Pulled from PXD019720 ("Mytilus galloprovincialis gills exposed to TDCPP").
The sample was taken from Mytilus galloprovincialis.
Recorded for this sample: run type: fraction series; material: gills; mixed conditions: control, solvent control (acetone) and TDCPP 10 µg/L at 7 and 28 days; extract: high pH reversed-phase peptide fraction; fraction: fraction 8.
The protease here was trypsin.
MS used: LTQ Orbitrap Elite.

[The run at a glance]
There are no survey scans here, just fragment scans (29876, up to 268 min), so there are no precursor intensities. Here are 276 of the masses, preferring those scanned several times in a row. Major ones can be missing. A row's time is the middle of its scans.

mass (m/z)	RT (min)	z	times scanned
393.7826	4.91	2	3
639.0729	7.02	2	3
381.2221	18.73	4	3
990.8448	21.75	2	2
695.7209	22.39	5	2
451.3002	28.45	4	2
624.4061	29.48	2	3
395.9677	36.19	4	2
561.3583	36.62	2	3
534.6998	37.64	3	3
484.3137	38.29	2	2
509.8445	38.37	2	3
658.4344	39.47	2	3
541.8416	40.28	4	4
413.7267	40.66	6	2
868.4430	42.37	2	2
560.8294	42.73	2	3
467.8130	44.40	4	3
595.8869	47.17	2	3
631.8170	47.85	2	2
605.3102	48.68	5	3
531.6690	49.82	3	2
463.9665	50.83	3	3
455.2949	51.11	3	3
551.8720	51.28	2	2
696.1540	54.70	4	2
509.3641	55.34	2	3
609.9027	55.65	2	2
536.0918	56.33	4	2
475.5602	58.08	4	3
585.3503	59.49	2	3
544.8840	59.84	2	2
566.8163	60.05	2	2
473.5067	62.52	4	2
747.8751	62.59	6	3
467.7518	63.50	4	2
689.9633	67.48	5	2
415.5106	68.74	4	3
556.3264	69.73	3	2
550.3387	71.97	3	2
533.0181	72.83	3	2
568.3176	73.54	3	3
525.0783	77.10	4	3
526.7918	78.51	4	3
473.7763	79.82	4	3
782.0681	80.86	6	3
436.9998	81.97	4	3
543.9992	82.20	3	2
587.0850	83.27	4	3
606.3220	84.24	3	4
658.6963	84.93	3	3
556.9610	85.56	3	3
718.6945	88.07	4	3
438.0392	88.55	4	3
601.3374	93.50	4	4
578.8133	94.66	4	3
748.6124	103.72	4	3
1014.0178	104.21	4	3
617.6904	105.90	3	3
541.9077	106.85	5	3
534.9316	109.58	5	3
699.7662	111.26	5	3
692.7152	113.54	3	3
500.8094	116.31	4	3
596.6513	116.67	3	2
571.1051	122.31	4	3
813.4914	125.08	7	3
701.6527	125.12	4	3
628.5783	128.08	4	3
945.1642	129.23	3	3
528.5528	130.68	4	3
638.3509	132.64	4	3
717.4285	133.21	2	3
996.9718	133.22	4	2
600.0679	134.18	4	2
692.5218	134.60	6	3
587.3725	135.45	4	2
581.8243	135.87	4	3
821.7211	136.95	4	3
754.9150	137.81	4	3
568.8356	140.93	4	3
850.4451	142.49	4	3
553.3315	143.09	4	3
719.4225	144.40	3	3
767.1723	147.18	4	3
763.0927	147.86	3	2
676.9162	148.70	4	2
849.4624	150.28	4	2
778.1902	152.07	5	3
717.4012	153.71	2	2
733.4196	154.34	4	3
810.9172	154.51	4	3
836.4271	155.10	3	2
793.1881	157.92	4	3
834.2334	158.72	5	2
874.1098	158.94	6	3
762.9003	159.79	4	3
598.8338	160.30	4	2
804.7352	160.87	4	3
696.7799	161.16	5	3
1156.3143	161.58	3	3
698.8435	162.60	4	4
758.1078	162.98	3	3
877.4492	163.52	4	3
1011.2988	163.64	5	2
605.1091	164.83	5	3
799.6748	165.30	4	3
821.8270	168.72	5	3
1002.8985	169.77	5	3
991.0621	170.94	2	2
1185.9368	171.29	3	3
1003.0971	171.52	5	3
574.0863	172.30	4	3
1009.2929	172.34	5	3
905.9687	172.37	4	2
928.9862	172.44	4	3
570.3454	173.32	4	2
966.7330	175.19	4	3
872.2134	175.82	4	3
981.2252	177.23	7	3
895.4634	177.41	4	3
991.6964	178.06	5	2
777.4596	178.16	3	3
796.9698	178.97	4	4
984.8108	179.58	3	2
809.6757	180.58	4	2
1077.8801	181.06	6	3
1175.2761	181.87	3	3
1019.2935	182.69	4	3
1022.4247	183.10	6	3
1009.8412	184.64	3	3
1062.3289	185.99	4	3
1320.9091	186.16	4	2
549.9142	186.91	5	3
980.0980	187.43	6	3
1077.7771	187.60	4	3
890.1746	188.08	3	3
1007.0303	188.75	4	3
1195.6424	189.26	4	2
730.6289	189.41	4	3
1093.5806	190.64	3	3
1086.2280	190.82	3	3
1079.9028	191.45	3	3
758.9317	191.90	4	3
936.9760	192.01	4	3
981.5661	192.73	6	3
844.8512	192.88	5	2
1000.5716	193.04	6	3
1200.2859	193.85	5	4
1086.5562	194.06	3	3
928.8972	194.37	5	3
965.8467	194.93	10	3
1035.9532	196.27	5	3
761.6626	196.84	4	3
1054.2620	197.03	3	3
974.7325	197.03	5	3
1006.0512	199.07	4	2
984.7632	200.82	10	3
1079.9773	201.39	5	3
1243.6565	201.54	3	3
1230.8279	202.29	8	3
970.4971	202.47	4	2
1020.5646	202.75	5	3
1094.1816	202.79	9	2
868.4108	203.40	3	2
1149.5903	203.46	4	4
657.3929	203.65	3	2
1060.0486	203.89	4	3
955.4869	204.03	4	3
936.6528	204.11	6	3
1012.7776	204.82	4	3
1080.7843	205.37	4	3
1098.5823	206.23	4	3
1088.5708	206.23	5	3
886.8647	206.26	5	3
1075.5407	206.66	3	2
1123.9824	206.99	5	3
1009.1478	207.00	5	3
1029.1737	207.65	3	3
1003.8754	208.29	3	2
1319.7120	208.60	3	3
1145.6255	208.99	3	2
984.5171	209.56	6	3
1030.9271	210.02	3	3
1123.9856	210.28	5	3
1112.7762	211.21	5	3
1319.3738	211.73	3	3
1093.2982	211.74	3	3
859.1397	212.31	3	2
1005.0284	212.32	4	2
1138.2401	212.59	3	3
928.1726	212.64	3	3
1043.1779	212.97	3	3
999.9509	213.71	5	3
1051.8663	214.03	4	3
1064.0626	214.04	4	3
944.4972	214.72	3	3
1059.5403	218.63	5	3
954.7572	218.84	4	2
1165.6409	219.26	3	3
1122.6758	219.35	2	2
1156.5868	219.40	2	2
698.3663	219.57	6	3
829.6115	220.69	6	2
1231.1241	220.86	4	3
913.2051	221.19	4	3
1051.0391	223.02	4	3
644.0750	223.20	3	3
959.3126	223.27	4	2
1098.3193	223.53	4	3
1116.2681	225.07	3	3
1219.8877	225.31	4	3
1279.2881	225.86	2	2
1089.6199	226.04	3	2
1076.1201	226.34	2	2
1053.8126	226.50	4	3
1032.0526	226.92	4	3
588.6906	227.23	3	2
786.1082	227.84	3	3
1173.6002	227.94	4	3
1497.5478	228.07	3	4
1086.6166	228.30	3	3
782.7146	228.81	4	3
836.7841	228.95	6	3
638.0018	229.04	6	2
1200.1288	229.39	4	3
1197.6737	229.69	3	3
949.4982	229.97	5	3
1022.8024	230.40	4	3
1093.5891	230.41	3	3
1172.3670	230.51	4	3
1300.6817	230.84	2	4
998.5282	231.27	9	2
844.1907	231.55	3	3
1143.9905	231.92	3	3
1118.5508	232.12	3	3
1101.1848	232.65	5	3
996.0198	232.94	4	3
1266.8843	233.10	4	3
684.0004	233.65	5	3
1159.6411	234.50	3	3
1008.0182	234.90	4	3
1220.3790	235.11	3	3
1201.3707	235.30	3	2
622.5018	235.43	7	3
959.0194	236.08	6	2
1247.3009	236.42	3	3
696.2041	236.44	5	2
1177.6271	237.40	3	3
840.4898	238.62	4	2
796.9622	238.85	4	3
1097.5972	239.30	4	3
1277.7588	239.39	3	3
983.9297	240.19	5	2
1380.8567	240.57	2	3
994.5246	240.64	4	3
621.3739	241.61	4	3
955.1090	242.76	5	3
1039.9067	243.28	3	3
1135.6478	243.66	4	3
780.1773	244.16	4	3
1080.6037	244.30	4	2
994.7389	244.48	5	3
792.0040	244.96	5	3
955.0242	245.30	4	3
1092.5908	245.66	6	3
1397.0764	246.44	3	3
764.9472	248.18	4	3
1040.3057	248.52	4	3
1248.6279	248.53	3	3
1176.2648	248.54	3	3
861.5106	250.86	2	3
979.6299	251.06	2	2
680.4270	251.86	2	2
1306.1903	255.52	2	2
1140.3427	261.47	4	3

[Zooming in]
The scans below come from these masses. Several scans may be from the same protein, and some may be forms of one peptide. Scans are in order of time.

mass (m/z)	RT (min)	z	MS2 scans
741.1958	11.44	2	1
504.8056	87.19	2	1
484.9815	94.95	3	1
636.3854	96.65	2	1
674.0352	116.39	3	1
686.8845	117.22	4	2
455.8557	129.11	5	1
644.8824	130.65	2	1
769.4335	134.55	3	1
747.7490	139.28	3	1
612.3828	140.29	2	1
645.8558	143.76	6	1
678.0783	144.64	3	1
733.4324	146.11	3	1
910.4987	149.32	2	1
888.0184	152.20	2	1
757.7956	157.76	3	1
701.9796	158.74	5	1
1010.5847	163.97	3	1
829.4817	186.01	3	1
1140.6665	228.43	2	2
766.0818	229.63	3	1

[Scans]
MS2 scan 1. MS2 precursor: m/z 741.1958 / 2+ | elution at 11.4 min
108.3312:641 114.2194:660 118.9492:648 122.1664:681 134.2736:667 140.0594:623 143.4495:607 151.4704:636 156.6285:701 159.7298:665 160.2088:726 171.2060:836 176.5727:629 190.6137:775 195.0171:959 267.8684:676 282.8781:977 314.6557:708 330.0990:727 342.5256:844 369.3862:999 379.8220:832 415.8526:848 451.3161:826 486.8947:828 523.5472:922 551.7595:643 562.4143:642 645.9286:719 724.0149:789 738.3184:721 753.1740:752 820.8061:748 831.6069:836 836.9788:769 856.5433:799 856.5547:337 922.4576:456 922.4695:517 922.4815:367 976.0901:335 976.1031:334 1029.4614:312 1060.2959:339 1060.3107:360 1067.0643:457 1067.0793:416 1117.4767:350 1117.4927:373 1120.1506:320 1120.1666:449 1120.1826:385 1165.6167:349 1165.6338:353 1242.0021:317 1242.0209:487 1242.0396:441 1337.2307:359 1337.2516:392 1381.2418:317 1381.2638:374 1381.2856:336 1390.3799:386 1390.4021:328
Best match: unassigned

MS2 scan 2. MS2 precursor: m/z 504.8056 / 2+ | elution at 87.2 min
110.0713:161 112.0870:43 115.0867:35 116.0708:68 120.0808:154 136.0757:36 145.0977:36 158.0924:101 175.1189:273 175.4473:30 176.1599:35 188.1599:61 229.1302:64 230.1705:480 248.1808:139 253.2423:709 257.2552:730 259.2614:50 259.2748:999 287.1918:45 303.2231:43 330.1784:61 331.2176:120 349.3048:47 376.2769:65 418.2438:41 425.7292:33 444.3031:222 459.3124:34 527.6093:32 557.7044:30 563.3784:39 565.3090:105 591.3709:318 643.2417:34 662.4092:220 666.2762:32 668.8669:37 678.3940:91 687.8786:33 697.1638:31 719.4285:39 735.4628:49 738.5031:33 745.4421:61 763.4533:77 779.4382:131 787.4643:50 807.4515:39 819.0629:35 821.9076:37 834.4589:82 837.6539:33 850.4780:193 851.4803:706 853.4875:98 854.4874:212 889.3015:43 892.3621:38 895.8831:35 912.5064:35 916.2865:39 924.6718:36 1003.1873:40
Best match: [TMT6plex]-TLFATAR
Posterior probability: 99%
Source protein: vesicle-fusing ATPase (MGAL_10B041428, A0A8B6GF72)
Fragment ions: 175.1189 [y1], 418.2438 [y4], 565.3090 [y5], 678.3940 [y6], 331.2176 [b1], 444.3031 [b2], 591.3709 [b3], 662.4092 [b4], 763.4533 [b5], 158.0924 [y1-NH3], 229.1302 [y2-NH3], 330.1784 [y3-NH3], 745.4421 [b5-H2O], 303.2231 [a1], 563.3784 [a3], 735.4628 [a5], 112.0870 [Imm-R-NH3], 120.0808 [Imm-F], 230.1705 [tag ion]

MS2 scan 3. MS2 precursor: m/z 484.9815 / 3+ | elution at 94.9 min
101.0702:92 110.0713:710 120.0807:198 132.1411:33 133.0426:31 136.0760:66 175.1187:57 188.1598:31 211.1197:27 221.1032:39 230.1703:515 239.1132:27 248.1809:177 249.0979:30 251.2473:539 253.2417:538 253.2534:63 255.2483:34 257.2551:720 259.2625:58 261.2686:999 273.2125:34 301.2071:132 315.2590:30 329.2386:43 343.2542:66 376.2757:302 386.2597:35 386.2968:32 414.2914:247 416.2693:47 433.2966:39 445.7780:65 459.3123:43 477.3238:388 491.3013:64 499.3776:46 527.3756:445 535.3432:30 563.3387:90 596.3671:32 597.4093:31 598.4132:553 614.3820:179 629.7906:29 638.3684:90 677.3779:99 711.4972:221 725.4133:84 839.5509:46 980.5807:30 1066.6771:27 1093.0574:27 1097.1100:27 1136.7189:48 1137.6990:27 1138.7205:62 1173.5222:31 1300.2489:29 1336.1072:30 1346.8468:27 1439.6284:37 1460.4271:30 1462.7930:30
Best match: [TMT6plex]-ALLALQHTK[TMT6plex]
Posterior probability: 99%
Source protein: Laminin, alpha 3/5 (MGAL_10B077704, A0A8B6G9Q8)
Fragment ions: 376.2757 [y1], 477.3238 [y2], 614.3820 [y3], 301.2071 [b1], 414.2914 [b2], 527.3756 [b3], 598.4132 [b4], 711.4972 [b5], 839.5509 [b6], 459.3123 [y2-H2O], 596.3671 [y3-H2O], 725.4133 [y4-NH3], 273.2125 [a1], 386.2968 [a2], 499.3776 [a3], 101.0702 [Imm-Q], 110.0713 [Imm-H], 230.1703 [tag ion]

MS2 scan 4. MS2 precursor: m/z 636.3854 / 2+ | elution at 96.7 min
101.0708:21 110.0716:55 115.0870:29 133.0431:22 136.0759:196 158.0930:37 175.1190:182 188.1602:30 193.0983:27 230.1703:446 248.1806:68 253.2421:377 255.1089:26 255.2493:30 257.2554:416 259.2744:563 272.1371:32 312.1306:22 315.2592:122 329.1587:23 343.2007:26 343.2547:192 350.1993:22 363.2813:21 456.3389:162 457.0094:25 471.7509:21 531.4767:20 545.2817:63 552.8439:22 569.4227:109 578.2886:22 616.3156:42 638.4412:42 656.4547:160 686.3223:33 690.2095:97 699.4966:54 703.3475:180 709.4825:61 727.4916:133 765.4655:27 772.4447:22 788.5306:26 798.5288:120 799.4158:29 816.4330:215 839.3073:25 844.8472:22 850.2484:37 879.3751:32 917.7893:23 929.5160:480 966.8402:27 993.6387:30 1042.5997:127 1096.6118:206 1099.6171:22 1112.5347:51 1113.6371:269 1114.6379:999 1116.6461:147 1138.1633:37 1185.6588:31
Best match: [TMT6plex]-ILISAAQGNR
Posterior probability: 99%
Source protein: Annexin (MGAL_10B016118, A0A8B6CIM9)
Fragment ions: 175.1190 [y1], 545.2817 [y5], 616.3156 [y6], 703.3475 [y7], 816.4330 [y8], 929.5160 [y9], 343.2547 [b1], 456.3389 [b2], 569.4227 [b3], 656.4547 [b4], 727.4916 [b5], 798.5288 [b6], 158.0930 [y1-NH3], 272.1371 [y2-NH3], 329.1587 [y3-NH3], 686.3223 [y7-NH3], 638.4412 [b4-H2O], 709.4825 [b5-H2O], 315.2592 [a1], 699.4966 [a5], 343.2007 [internal ISAA], 101.0708 [Imm-Q], 230.1703 [tag ion]

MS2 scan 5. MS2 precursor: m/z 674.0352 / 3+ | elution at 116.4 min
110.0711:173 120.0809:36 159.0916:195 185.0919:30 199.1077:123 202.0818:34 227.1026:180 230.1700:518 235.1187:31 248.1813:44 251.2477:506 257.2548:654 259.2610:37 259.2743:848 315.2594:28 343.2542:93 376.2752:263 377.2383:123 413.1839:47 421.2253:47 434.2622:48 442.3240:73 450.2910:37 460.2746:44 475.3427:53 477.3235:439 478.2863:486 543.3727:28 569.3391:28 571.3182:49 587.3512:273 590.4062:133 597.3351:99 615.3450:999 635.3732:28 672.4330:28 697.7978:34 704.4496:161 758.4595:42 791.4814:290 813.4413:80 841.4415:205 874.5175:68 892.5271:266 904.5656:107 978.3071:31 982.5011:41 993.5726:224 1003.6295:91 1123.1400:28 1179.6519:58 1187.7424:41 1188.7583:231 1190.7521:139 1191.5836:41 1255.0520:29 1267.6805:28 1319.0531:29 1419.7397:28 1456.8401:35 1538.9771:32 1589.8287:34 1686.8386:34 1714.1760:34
Best match: [TMT6plex]-FTHPEWTTSNLTK[TMT6plex]
Posterior probability: 99%
Source protein: Tektin (MGAL_10B025588, A0A8B6GPN2)
Fragment ions: 376.2752 [y1], 477.3235 [y2], 590.4062 [y3], 704.4496 [y4], 791.4814 [y5], 892.5271 [y6], 993.5726 [y7], 1179.6519 [y8], 377.2383 [b1], 478.2863 [b2], 615.3450 [b3], 841.4415 [b5], 421.2253 [b5 2+], 874.5175 [y6-H2O], 460.2746 [b2-H2O], 597.3351 [b3-H2O], 450.2910 [a2], 587.3512 [a3], 813.4413 [a5], 199.1077 [internal PE-CO], 202.0818 [internal SN], 227.1026 [internal PE], 235.1187 [internal HP], 413.1839 [internal PEW], 110.0711 [Imm-H], 120.0809 [Imm-F], 159.0916 [Imm-W], 230.1700 [tag ion]

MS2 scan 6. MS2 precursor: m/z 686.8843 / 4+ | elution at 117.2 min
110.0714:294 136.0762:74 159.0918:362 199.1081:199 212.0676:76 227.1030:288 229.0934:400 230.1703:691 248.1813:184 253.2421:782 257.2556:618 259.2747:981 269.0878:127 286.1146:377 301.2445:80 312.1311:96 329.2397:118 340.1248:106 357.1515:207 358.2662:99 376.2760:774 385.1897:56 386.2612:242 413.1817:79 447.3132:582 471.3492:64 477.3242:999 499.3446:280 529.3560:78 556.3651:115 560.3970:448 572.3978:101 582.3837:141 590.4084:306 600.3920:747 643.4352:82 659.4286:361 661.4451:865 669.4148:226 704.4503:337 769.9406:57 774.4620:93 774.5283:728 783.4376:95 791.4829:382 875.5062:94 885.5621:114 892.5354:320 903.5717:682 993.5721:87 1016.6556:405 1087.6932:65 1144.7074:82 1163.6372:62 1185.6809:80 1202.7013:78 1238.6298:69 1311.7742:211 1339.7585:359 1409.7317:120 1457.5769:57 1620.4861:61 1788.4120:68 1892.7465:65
Best match: unidentified

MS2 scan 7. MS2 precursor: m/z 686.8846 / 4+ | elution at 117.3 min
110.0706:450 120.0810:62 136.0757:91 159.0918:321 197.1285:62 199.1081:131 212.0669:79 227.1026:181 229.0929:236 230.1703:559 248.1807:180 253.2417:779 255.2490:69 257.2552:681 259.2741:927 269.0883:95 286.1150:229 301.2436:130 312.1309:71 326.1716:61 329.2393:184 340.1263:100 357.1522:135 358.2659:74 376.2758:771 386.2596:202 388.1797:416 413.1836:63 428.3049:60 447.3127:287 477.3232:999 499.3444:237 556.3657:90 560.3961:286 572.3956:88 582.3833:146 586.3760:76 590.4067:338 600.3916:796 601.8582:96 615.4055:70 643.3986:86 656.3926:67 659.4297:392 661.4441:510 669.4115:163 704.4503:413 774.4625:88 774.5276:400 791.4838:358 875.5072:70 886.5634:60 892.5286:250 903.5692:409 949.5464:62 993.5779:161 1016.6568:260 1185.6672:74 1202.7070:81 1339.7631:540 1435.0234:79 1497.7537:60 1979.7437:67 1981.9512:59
Best match: [TMT6plex]-VVTGPTR[Methyl]FTHPEWTTSNLTK[TMT6plex]
Posterior probability: 25%
Source protein: Tektin (MGAL_10B025588, A0A8B6GPN2), if the peptide is right
Fragment ions: 376.2758 [y1], 477.3232 [y2], 590.4067 [y3], 704.4503 [y4], 791.4838 [y5], 892.5286 [y6], 993.5779 [y7], 329.2393 [b1], 428.3049 [b2], 586.3760 [b4], 1202.7070 [b9], 601.8582 [b9 2+], 1339.7631 [b10], 358.2659 [y1-H2O], 572.3956 [y3-H2O], 774.4625 [y5-NH3], 875.5072 [y6-NH3], 301.2436 [a1], 413.1836 [internal PEW], 110.0706 [Imm-H], 120.0810 [Imm-F], 159.0918 [Imm-W], 230.1703 [tag ion]

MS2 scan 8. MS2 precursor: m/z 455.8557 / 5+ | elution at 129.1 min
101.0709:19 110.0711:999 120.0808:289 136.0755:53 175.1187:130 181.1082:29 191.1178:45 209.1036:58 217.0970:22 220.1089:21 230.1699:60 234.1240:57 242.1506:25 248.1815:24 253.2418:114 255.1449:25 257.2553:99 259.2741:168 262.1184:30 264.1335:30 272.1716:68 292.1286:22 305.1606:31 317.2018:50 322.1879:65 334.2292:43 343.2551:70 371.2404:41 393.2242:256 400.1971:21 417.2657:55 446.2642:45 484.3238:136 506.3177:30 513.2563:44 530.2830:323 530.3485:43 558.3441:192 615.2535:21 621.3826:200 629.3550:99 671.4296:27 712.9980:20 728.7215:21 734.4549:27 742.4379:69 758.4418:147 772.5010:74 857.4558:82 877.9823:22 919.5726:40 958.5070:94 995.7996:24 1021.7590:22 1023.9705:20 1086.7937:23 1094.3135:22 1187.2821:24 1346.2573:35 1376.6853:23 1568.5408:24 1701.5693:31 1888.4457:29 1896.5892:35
Best match: [TMT6plex]-K[TMT6plex]ANFHNFTDLVHAFR
Posterior probability: 99%
Source protein: EF-hand domain-containing protein (MGAL_10B085288, A0A8B6FRA0)
Fragment ions: 175.1187 [y1], 322.1879 [y2], 393.2242 [y3], 530.2830 [y4], 629.3550 [y5], 742.4379 [y6], 857.4558 [y7], 958.5070 [y8], 772.5010 [b3], 919.5726 [b4], 305.1606 [y2-NH3], 513.2563 [y4-NH3], 181.1082 [internal HA-CO], 209.1036 [internal HA], 234.1240 [internal NF-CO], 262.1184 [internal NF], 110.0711 [Imm-H], 120.0808 [Imm-F], 230.1699 [tag ion]

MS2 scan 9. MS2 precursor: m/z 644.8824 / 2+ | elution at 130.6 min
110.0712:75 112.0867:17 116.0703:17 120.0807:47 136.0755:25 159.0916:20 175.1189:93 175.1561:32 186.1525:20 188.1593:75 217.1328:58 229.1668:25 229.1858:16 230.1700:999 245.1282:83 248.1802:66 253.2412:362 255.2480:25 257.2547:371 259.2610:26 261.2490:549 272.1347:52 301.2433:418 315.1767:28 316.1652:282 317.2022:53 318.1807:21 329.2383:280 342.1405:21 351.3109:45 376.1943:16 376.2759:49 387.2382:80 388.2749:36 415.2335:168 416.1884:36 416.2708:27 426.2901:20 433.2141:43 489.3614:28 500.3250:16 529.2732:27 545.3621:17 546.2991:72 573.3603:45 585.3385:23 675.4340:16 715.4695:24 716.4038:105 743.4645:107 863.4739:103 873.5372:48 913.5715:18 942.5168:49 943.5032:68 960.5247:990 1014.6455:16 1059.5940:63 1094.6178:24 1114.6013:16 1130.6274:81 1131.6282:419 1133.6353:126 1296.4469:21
Best match: [TMT6plex]-VPFAVIGSNR
Posterior probability: 99%
Source protein: Septin 7 (MGAL_10B012631, A0A8B6EAT0)
Fragment ions: 175.1189 [y1], 376.1943 [y3], 433.2141 [y4], 546.2991 [y5], 716.4038 [y7], 863.4739 [y8], 960.5247 [y9], 329.2383 [b1], 426.2901 [b2], 573.3603 [b3], 743.4645 [b5], 913.5715 [b7], 272.1347 [y2-NH3], 416.1884 [y4-NH3], 529.2732 [y5-NH3], 942.5168 [y9-H2O], 943.5032 [y9-NH3], 301.2433 [a1], 545.3621 [a3], 715.4695 [a5], 316.1652 [internal PFA], 318.1807 [internal FAV], 415.2335 [internal PFAV], 585.3385 [internal PFAVIG], 112.0867 [Imm-R-NH3], 120.0807 [Imm-F], 230.1700 [tag ion]

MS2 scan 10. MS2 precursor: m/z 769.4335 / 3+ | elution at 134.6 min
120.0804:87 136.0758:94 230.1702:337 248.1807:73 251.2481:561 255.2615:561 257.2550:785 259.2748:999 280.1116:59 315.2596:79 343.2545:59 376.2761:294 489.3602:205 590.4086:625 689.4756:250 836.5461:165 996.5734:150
Best match: [TMT6plex]-IK[TMT6plex]GEC[Carbamidomethyl]TYC[Carbamidomethyl]FVTLK[TMT6plex]
Posterior probability: 99%
Source protein: Acetyl-coenzyme synthetase-like a (AM593_00708, A0A3L5TS34)
Fragment ions: 376.2761 [y1], 489.3602 [y2], 590.4086 [y3], 689.4756 [y4], 836.5461 [y5], 996.5734 [y6], 343.2545 [b1], 315.2596 [a1], 120.0804 [Imm-F], 136.0758 [Imm-Y], 230.1702 [tag ion]

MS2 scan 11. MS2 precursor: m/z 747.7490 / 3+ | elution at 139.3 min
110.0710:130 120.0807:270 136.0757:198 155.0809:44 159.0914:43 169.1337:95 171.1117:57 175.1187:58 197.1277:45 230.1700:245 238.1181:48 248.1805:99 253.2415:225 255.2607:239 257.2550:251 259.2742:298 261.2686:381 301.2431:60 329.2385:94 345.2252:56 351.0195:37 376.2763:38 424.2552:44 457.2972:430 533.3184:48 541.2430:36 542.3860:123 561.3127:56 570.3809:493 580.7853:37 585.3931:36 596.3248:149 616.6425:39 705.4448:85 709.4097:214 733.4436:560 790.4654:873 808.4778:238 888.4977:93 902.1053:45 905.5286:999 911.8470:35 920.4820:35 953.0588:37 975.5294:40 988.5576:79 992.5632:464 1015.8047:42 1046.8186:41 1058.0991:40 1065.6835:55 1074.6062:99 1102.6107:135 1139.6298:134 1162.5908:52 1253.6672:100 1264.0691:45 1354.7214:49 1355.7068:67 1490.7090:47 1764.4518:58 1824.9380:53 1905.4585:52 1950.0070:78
Best match: [TMT6plex]-VQLYGPTNFSPVINHVAR
Posterior probability: 99%
Source protein: Copine-8 (MGAL_10B008809, A0A8B6FRD8)
Fragment ions: 175.1187 [y1], 345.2252 [y3], 596.3248 [y5], 709.4097 [y6], 808.4778 [y7], 905.5286 [y8], 992.5632 [y9], 1139.6298 [y10], 1253.6672 [y11], 1354.7214 [y12], 329.2385 [b1], 457.2972 [b2], 570.3809 [b3], 733.4436 [b4], 790.4654 [b5], 988.5576 [b7], 1102.6107 [b8], 888.4977 [y8-NH3], 975.5294 [y9-NH3], 561.3127 [y10-H2O 2+], 301.2431 [a1], 542.3860 [a3], 705.4448 [a4], 1074.6062 [a8], 155.0809 [internal GP], 169.1337 [internal PV-CO], 171.1117 [internal VA], 197.1277 [internal PV], 424.2552 [internal PVIN], 110.0710 [Imm-H], 120.0807 [Imm-F], 136.0757 [Imm-Y], 230.1700 [tag ion]

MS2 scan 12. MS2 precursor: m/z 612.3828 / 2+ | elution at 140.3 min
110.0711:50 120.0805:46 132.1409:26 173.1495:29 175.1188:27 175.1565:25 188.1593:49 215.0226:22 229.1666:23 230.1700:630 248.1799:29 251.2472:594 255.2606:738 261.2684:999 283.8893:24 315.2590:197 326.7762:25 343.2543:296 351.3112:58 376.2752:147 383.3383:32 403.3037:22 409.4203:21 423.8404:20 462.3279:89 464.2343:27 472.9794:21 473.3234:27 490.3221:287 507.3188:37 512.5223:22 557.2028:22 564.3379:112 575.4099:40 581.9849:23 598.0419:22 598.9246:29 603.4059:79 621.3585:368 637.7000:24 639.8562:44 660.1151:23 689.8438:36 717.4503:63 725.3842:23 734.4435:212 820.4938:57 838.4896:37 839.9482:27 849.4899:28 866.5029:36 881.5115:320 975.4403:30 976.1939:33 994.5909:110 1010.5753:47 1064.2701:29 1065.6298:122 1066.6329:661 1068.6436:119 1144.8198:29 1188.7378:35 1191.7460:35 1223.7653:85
Best match: [TMT6plex]-LFIGGMK[TMT6plex]
Posterior probability: 99%
Source protein: Heterogeneous nuclear ribonucleoprotein A1/A3 (MGAL_10B024018, A0A8B6D100)
Fragment ions: 376.2752 [y1], 507.3188 [y2], 564.3379 [y3], 621.3585 [y4], 734.4435 [y5], 881.5115 [y6], 343.2543 [b1], 490.3221 [b2], 603.4059 [b3], 717.4503 [b5], 315.2590 [a1], 462.3279 [a2], 575.4099 [a3], 1223.7653 [precursor], 120.0805 [Imm-F], 230.1700 [tag ion]

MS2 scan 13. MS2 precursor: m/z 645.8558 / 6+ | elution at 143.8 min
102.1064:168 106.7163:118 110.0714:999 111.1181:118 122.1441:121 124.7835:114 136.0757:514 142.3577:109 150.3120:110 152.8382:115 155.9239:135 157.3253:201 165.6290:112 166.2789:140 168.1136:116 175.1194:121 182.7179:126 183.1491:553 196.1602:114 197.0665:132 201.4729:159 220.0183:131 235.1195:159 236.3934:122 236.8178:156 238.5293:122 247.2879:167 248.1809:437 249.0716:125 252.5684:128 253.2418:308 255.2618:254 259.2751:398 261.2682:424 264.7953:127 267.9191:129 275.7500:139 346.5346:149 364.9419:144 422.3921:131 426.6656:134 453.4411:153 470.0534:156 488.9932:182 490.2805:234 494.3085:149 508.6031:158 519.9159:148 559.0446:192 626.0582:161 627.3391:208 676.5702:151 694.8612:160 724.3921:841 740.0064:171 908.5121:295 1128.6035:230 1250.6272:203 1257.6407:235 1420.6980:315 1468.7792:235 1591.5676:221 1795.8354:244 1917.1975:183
Best match: none found

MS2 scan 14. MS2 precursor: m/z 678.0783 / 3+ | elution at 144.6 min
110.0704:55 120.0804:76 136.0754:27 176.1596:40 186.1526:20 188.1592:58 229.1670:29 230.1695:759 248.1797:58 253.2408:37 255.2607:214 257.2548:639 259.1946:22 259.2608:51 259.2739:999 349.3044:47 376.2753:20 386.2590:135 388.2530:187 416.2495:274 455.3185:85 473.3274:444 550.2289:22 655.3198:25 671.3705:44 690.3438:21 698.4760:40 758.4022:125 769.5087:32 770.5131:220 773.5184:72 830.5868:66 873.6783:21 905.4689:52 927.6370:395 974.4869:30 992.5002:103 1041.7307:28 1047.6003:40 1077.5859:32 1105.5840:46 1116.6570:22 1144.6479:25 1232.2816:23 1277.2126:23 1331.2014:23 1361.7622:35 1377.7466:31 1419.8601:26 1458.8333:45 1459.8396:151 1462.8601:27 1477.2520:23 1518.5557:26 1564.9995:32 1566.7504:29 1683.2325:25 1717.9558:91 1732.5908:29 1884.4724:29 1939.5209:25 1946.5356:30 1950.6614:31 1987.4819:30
Best match: [TMT6plex]-WPTGSFSLPK[TMT6plex]PK[TMT6plex]
Posterior probability: 99%
Source protein: Apextrin C-terminal domain-containing protein (AM593_03994, A0A3L5TR93)
Fragment ions: 376.2753 [y1], 473.3274 [y2], 830.5868 [y3], 927.6370 [y4], 416.2495 [b1], 671.3705 [b4], 758.4022 [b5], 905.4689 [b6], 992.5002 [b7], 1105.5840 [b8], 455.3185 [y2-H2O], 974.4869 [b7-H2O], 388.2530 [a1], 1077.5859 [a8], 120.0804 [Imm-F], 230.1695 [tag ion]

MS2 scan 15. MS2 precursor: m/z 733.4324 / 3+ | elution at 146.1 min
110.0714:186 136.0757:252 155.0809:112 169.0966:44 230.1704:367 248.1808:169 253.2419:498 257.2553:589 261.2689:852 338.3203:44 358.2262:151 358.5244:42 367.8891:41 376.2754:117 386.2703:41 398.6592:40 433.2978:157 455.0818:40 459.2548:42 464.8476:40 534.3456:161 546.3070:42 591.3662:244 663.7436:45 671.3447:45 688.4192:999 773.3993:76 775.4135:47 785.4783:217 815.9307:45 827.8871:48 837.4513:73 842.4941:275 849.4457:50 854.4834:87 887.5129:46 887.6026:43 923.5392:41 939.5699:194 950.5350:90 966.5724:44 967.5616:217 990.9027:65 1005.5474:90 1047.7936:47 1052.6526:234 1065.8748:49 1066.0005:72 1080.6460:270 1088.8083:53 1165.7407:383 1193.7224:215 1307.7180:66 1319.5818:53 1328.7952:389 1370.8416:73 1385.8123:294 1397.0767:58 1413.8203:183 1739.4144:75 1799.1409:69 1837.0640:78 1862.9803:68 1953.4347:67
Best match: [TMT6plex]-RPWQGILLYGPPGTGK[TMT6plex]
Posterior probability: 99%
Source protein: vesicle-fusing ATPase (MGAL_10B041428, A0A8B6GF72)
Fragment ions: 376.2754 [y1], 433.2978 [y2], 534.3456 [y3], 591.3662 [y4], 688.4192 [y5], 785.4783 [y6], 842.4941 [y7], 1005.5474 [y8], 386.2703 [b1], 854.4834 [b5], 967.5616 [b6], 1080.6460 [b7], 1413.8203 [b10], 837.4513 [b5-NH3], 950.5350 [b6-NH3], 939.5699 [a6], 1052.6526 [a7], 136.0757 [Imm-Y], 230.1704 [tag ion]

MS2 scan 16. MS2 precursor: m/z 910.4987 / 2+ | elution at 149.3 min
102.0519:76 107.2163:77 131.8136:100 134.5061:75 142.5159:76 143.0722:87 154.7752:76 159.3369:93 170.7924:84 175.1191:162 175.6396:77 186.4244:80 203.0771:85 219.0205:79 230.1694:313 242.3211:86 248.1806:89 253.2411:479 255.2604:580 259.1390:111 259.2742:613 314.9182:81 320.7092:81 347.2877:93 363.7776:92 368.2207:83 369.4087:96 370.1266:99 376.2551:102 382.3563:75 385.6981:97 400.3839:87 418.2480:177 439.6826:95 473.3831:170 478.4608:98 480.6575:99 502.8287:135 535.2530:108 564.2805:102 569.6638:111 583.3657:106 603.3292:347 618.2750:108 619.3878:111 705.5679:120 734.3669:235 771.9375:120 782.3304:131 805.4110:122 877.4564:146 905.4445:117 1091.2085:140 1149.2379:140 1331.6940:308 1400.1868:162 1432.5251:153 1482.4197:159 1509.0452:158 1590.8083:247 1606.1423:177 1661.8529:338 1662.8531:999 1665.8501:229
Best match: [TMT6plex]-TSANMINAVVGGISTR
Posterior probability: 75%
Source protein: EF-hand domain-containing protein (MGAL_10B085288, A0A8B6FRA0), if the peptide is right
Fragment ions: 175.1191 [y1], 1331.6940 [y13], 418.2480 [b2], 603.3292 [b4], 734.3669 [b5], 259.1390 [y2-NH3], 230.1694 [tag ion]

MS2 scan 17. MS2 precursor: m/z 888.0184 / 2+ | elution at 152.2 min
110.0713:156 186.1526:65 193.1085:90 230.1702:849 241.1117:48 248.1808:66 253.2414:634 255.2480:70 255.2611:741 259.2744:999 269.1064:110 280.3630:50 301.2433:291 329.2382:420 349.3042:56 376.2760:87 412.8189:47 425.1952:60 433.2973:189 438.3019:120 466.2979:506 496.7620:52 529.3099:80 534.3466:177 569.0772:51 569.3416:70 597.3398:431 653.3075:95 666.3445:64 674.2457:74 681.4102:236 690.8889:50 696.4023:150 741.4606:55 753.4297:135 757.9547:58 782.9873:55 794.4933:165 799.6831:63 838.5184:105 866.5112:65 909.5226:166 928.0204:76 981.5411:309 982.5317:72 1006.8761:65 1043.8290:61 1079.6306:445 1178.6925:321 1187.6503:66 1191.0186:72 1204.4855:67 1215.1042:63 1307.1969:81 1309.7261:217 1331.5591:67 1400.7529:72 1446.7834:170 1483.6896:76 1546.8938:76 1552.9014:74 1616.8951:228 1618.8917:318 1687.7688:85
Best match: [TMT6plex]-VHMVGIDIFTGK[TMT6plex]
Posterior probability: 99%
Source protein: Translation initiation factor 5A (MGAL_10B070807, A0A8B6BUC5)
Fragment ions: 376.2760 [y1], 433.2973 [y2], 534.3466 [y3], 681.4102 [y4], 794.4933 [y5], 909.5226 [y6], 1079.6306 [y8], 1178.6925 [y9], 1309.7261 [y10], 1446.7834 [y11], 329.2382 [b1], 466.2979 [b2], 597.3398 [b3], 696.4023 [b4], 753.4297 [b5], 866.5112 [b6], 981.5411 [b7], 301.2433 [a1], 438.3019 [a2], 569.3416 [a3], 838.5184 [a6], 241.1117 [internal HM-CO], 269.1064 [internal HM], 425.1952 [internal HMVG], 110.0713 [Imm-H], 230.1702 [tag ion]

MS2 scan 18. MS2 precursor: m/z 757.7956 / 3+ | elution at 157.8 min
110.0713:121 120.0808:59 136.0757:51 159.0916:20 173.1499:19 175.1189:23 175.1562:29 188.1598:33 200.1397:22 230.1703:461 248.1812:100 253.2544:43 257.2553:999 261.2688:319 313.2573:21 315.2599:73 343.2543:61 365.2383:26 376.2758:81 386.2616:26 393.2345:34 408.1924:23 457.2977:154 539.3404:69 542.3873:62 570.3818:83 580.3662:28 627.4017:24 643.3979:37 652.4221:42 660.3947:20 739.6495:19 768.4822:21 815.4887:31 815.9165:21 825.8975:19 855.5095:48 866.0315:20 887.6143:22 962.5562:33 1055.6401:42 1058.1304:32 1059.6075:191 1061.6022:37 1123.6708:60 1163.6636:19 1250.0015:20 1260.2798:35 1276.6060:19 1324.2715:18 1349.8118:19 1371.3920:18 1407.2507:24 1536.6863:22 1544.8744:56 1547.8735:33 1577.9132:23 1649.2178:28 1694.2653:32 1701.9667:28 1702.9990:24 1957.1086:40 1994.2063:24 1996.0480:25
Best match: [TMT6plex]-INLPTSK[TMT6plex]PFYLYK[TMT6plex]
Posterior probability: 99%
Source protein: Apextrin C-terminal domain-containing protein (AM593_03994, A0A3L5TR93)
Fragment ions: 376.2758 [y1], 539.3404 [y2], 652.4221 [y3], 815.4887 [y4], 962.5562 [y5], 1059.6075 [y6], 343.2543 [b1], 457.2977 [b2], 570.3818 [b3], 768.4822 [b5], 855.5095 [b6], 315.2599 [a1], 542.3873 [a3], 408.1924 [internal PFY], 643.3979 [internal PTSK[TMT6plex]], 120.0808 [Imm-F], 136.0757 [Imm-Y], 230.1703 [tag ion]

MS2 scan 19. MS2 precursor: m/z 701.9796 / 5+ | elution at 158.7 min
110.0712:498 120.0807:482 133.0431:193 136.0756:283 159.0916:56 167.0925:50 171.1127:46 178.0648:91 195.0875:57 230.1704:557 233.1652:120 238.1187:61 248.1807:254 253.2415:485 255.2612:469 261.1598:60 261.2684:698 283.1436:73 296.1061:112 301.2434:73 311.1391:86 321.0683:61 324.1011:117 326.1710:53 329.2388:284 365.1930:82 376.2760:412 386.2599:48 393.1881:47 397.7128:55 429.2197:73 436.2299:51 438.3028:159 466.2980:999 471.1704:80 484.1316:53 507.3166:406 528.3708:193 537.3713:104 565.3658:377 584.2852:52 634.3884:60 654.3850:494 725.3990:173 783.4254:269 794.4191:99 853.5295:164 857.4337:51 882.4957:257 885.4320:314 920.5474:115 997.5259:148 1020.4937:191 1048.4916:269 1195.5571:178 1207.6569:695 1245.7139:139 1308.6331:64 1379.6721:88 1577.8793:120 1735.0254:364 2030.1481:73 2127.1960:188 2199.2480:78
Best match: [TMT6plex]-VHVC[Carbamidomethyl]C[Carbamidomethyl]YFIAPTGHGLK[TMT6plex]PLDVEFMK[TMT6plex]
Posterior probability: 99%
Source protein: Septin 7 (MGAL_10B012631, A0A8B6EAT0)
Fragment ions: 376.2760 [y1], 507.3166 [y2], 654.3850 [y3], 783.4254 [y4], 882.4957 [y5], 997.5259 [y6], 1207.6569 [y8], 1735.0254 [y11], 2030.1481 [y14], 2127.1960 [y15], 329.2388 [b1], 466.2980 [b2], 565.3658 [b3], 725.3990 [b4], 885.4320 [b5], 1048.4916 [b6], 1195.5571 [b7], 1308.6331 [b8], 1379.6721 [b9], 301.2434 [a1], 438.3028 [a2], 537.3713 [a3], 857.4337 [a5], 1020.4937 [a6], 167.0925 [internal GH-CO], 171.1127 [internal GL], 195.0875 [internal GH], 233.1652 [internal FI-CO], 261.1598 [internal FI], 283.1436 [internal YF-CO], 296.1061 [internal C[Carbamidomethyl]Y-CO], 311.1391 [internal YF], 321.0683 [internal C[Carbamidomethyl]C[Carbamidomethyl]], 324.1011 [internal C[Carbamidomethyl]Y], 326.1710 [internal PLD], 365.1930 [internal GHGL], 393.1881 [internal PTGH], 471.1704 [internal C[Carbamidomethyl]YF], 484.1316 [internal C[Carbamidomethyl]C[Carbamidomethyl]Y], 528.3708 [internal GLK[TMT6plex]], 110.0712 [Imm-H], 120.0807 [Imm-F], 133.0431 [Imm-C(cam)], 136.0756 [Imm-Y], 230.1704 [tag ion]

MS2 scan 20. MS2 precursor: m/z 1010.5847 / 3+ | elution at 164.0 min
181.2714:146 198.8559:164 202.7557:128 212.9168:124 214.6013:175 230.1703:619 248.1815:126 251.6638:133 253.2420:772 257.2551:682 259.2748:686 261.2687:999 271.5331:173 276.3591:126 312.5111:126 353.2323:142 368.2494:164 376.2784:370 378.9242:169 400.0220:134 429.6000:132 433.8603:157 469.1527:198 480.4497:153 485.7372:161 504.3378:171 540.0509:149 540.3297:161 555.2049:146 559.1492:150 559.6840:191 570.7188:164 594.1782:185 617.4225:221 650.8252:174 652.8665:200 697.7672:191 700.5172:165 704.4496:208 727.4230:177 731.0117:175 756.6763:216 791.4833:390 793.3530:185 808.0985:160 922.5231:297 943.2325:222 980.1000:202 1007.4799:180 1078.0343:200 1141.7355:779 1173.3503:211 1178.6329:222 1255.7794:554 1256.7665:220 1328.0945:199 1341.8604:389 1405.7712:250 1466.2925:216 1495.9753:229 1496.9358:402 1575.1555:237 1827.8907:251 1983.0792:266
Best match: [TMT6plex]-LK[TMT6plex]INVDNIQQLNQQMSSLQK[TMT6plex]
Posterior probability: 99%
Source protein: Golgin subfamily B member 1 (MGAL_10B045670, A0A8B6HSS0)
Fragment ions: 376.2784 [y1], 504.3378 [y2], 617.4225 [y3], 704.4496 [y4], 791.4833 [y5], 922.5231 [y6], 1178.6329 [y8], 1405.7712 [y10], 700.5172 [b2], 1141.7355 [b6], 1255.7794 [b7], 1496.9358 [b9], 230.1703 [tag ion]

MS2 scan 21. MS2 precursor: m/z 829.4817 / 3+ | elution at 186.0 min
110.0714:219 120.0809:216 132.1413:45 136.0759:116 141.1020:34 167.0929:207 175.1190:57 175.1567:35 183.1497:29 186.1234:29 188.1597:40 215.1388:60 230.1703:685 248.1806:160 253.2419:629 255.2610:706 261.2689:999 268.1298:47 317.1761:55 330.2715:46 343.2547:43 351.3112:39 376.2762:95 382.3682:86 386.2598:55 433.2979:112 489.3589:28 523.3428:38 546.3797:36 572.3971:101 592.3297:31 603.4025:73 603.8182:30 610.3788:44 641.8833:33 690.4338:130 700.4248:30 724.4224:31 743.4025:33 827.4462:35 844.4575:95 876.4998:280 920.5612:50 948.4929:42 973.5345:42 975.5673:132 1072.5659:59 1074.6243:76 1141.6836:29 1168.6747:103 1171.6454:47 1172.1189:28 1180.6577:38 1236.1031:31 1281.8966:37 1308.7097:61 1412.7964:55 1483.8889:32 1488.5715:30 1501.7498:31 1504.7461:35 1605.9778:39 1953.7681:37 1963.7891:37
Best match: [TMT6plex]-K[TMT6plex]GFEFTLMVVGESGLGK[TMT6plex]
Posterior probability: 99%
Source protein: Septin 7 (MGAL_10B012631, A0A8B6EAT0)
Fragment ions: 376.2762 [y1], 433.2979 [y2], 546.3797 [y3], 603.4025 [y4], 690.4338 [y5], 876.4998 [y7], 975.5673 [y8], 1074.6243 [y9], 920.5612 [b4], 1168.6747 [b6], 1412.7964 [b8], 120.0809 [Imm-F], 230.1703 [tag ion]

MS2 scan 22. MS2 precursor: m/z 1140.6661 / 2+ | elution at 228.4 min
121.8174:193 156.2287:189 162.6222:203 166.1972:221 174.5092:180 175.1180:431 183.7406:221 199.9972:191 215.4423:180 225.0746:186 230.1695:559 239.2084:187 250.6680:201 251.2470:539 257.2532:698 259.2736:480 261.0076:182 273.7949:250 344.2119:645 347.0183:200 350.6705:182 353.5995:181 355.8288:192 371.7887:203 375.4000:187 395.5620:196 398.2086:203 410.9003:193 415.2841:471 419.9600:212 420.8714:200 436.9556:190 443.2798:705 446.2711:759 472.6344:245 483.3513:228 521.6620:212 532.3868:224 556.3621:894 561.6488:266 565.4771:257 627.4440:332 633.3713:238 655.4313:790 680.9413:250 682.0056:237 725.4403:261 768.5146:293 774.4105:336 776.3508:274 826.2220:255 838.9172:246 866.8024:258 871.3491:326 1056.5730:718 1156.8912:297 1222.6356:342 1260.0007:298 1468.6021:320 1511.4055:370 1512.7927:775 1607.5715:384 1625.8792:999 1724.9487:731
Best match: [TMT6plex]-NVLVLGATNIPWVLDSAIR
Posterior probability: 90%
Source protein: vesicle-fusing ATPase (MGAL_10B041428, A0A8B6GF72)
Fragment ions: 175.1180 [y1], 446.2711 [y4], 1056.5730 [y9], 1512.7927 [y14], 1625.8792 [y15], 1724.9487 [y16], 344.2119 [b1], 443.2798 [b2], 556.3621 [b3], 655.4313 [b4], 768.5146 [b5], 415.2841 [a2], 230.1695 [tag ion]

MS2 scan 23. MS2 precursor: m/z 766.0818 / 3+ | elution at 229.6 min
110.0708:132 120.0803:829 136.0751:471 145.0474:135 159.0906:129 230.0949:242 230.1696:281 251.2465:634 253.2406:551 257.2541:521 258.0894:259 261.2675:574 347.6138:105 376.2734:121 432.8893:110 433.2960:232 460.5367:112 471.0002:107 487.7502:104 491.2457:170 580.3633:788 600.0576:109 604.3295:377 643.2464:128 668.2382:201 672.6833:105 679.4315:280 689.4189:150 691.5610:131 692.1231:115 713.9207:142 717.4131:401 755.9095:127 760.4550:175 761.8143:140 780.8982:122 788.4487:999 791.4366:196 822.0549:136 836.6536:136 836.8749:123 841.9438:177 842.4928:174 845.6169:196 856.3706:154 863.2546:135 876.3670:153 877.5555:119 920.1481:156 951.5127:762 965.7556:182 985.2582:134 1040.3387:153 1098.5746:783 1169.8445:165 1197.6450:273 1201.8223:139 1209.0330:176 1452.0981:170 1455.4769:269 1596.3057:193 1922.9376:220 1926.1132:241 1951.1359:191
Best match: [TMT6plex]-TC[Carbamidomethyl]IIAYFVPC[Carbamidomethyl]YVFGK[TMT6plex]
Posterior probability: 99%
Source protein: Uncharacterized protein (MGAL_10B073561, A0A8B6DSD9)
Fragment ions: 376.2734 [y1], 433.2960 [y2], 580.3633 [y3], 679.4315 [y4], 842.4928 [y5], 491.2457 [b2], 604.3295 [b3], 717.4131 [b4], 788.4487 [b5], 951.5127 [b6], 1098.5746 [b7], 1197.6450 [b8], 689.4189 [a4], 760.4550 [a5], 230.0949 [internal PC[Carbamidomethyl]-CO], 258.0894 [internal PC[Carbamidomethyl]], 120.0803 [Imm-F], 136.0751 [Imm-Y], 230.1696 [tag ion]

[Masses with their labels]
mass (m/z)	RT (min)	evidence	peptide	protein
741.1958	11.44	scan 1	unknown	-
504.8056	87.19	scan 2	[TMT6plex]-TLFATAR	vesicle-fusing ATPase (A0A8B6GF72)
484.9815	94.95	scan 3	[TMT6plex]-ALLALQHTK[TMT6plex]	Laminin, alpha 3/5 (A0A8B6G9Q8)
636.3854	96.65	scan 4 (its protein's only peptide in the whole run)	[TMT6plex]-ILISAAQGNR	Annexin (A0A8B6CIM9) (rests on one peptide)
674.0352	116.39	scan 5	[TMT6plex]-FTHPEWTTSNLTK[TMT6plex]	Tektin (A0A8B6GPN2)
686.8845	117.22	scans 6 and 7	[TMT6plex]-VVTGPTR[Methyl]FTHPEWTTSNLTK[TMT6plex] (only a guess)	Tektin (A0A8B6GPN2), if the peptide is right
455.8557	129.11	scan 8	[TMT6plex]-K[TMT6plex]ANFHNFTDLVHAFR	EF-hand domain-containing protein (A0A8B6FRA0)
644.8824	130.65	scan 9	[TMT6plex]-VPFAVIGSNR	Septin 7 (A0A8B6EAT0)
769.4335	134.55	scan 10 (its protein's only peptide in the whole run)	[TMT6plex]-IK[TMT6plex]GEC[Carbamidomethyl]TYC[Carbamidomethyl]FVTLK[TMT6plex]	Acetyl-coenzyme synthetase-like a (A0A3L5TS34) (rests on one peptide)
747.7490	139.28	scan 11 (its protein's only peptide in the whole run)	[TMT6plex]-VQLYGPTNFSPVINHVAR	Copine-8 (A0A8B6FRD8) (rests on one peptide)
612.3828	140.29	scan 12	[TMT6plex]-LFIGGMK[TMT6plex]	Heterogeneous nuclear ribonucleoprotein A1/A3 (A0A8B6D100)
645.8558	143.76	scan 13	unknown	-
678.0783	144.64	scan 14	[TMT6plex]-WPTGSFSLPK[TMT6plex]PK[TMT6plex]	Apextrin C-terminal domain-containing protein (A0A3L5TR93)
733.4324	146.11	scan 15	[TMT6plex]-RPWQGILLYGPPGTGK[TMT6plex]	vesicle-fusing ATPase (A0A8B6GF72)
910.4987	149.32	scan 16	[TMT6plex]-TSANMINAVVGGISTR (uncertain)	EF-hand domain-containing protein (A0A8B6FRA0), if the peptide is right
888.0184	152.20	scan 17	[TMT6plex]-VHMVGIDIFTGK[TMT6plex]	Translation initiation factor 5A (A0A8B6BUC5)
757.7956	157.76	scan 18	[TMT6plex]-INLPTSK[TMT6plex]PFYLYK[TMT6plex]	Apextrin C-terminal domain-containing protein (A0A3L5TR93)
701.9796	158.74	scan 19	[TMT6plex]-VHVC[Carbamidomethyl]C[Carbamidomethyl]YFIAPTGHGLK[TMT6plex]PLDVEFMK[TMT6plex]	Septin 7 (A0A8B6EAT0)
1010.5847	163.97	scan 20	[TMT6plex]-LK[TMT6plex]INVDNIQQLNQQMSSLQK[TMT6plex]	Golgin subfamily B member 1 (A0A8B6HSS0)
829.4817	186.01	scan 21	[TMT6plex]-K[TMT6plex]GFEFTLMVVGESGLGK[TMT6plex]	Septin 7 (A0A8B6EAT0)
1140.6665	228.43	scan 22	[TMT6plex]-NVLVLGATNIPWVLDSAIR	vesicle-fusing ATPase (A0A8B6GF72)
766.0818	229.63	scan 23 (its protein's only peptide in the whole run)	[TMT6plex]-TC[Carbamidomethyl]IIAYFVPC[Carbamidomethyl]YVFGK[TMT6plex]	Uncharacterized protein (A0A8B6DSD9) (rests on one peptide)

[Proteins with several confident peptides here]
- Scans 2, 15 and 22: 3 peptides of vesicle-fusing ATPase (MGAL_10B041428, A0A8B6GF72). These scans cover residues 181-196, 234-240 and 287-305 of its 460 residues.
- Scans 9, 19 and 21: 3 peptides of Septin 7 (MGAL_10B012631, A0A8B6EAT0). These scans cover residues 193-209, 304-327 and 390-399 of its 587 residues.
- Scans 14 and 18: 2 peptides of Apextrin C-terminal domain-containing protein (AM593_03994, A0A3L5TR93). These scans cover residues 57-68 and 191-203 of its 239 residues.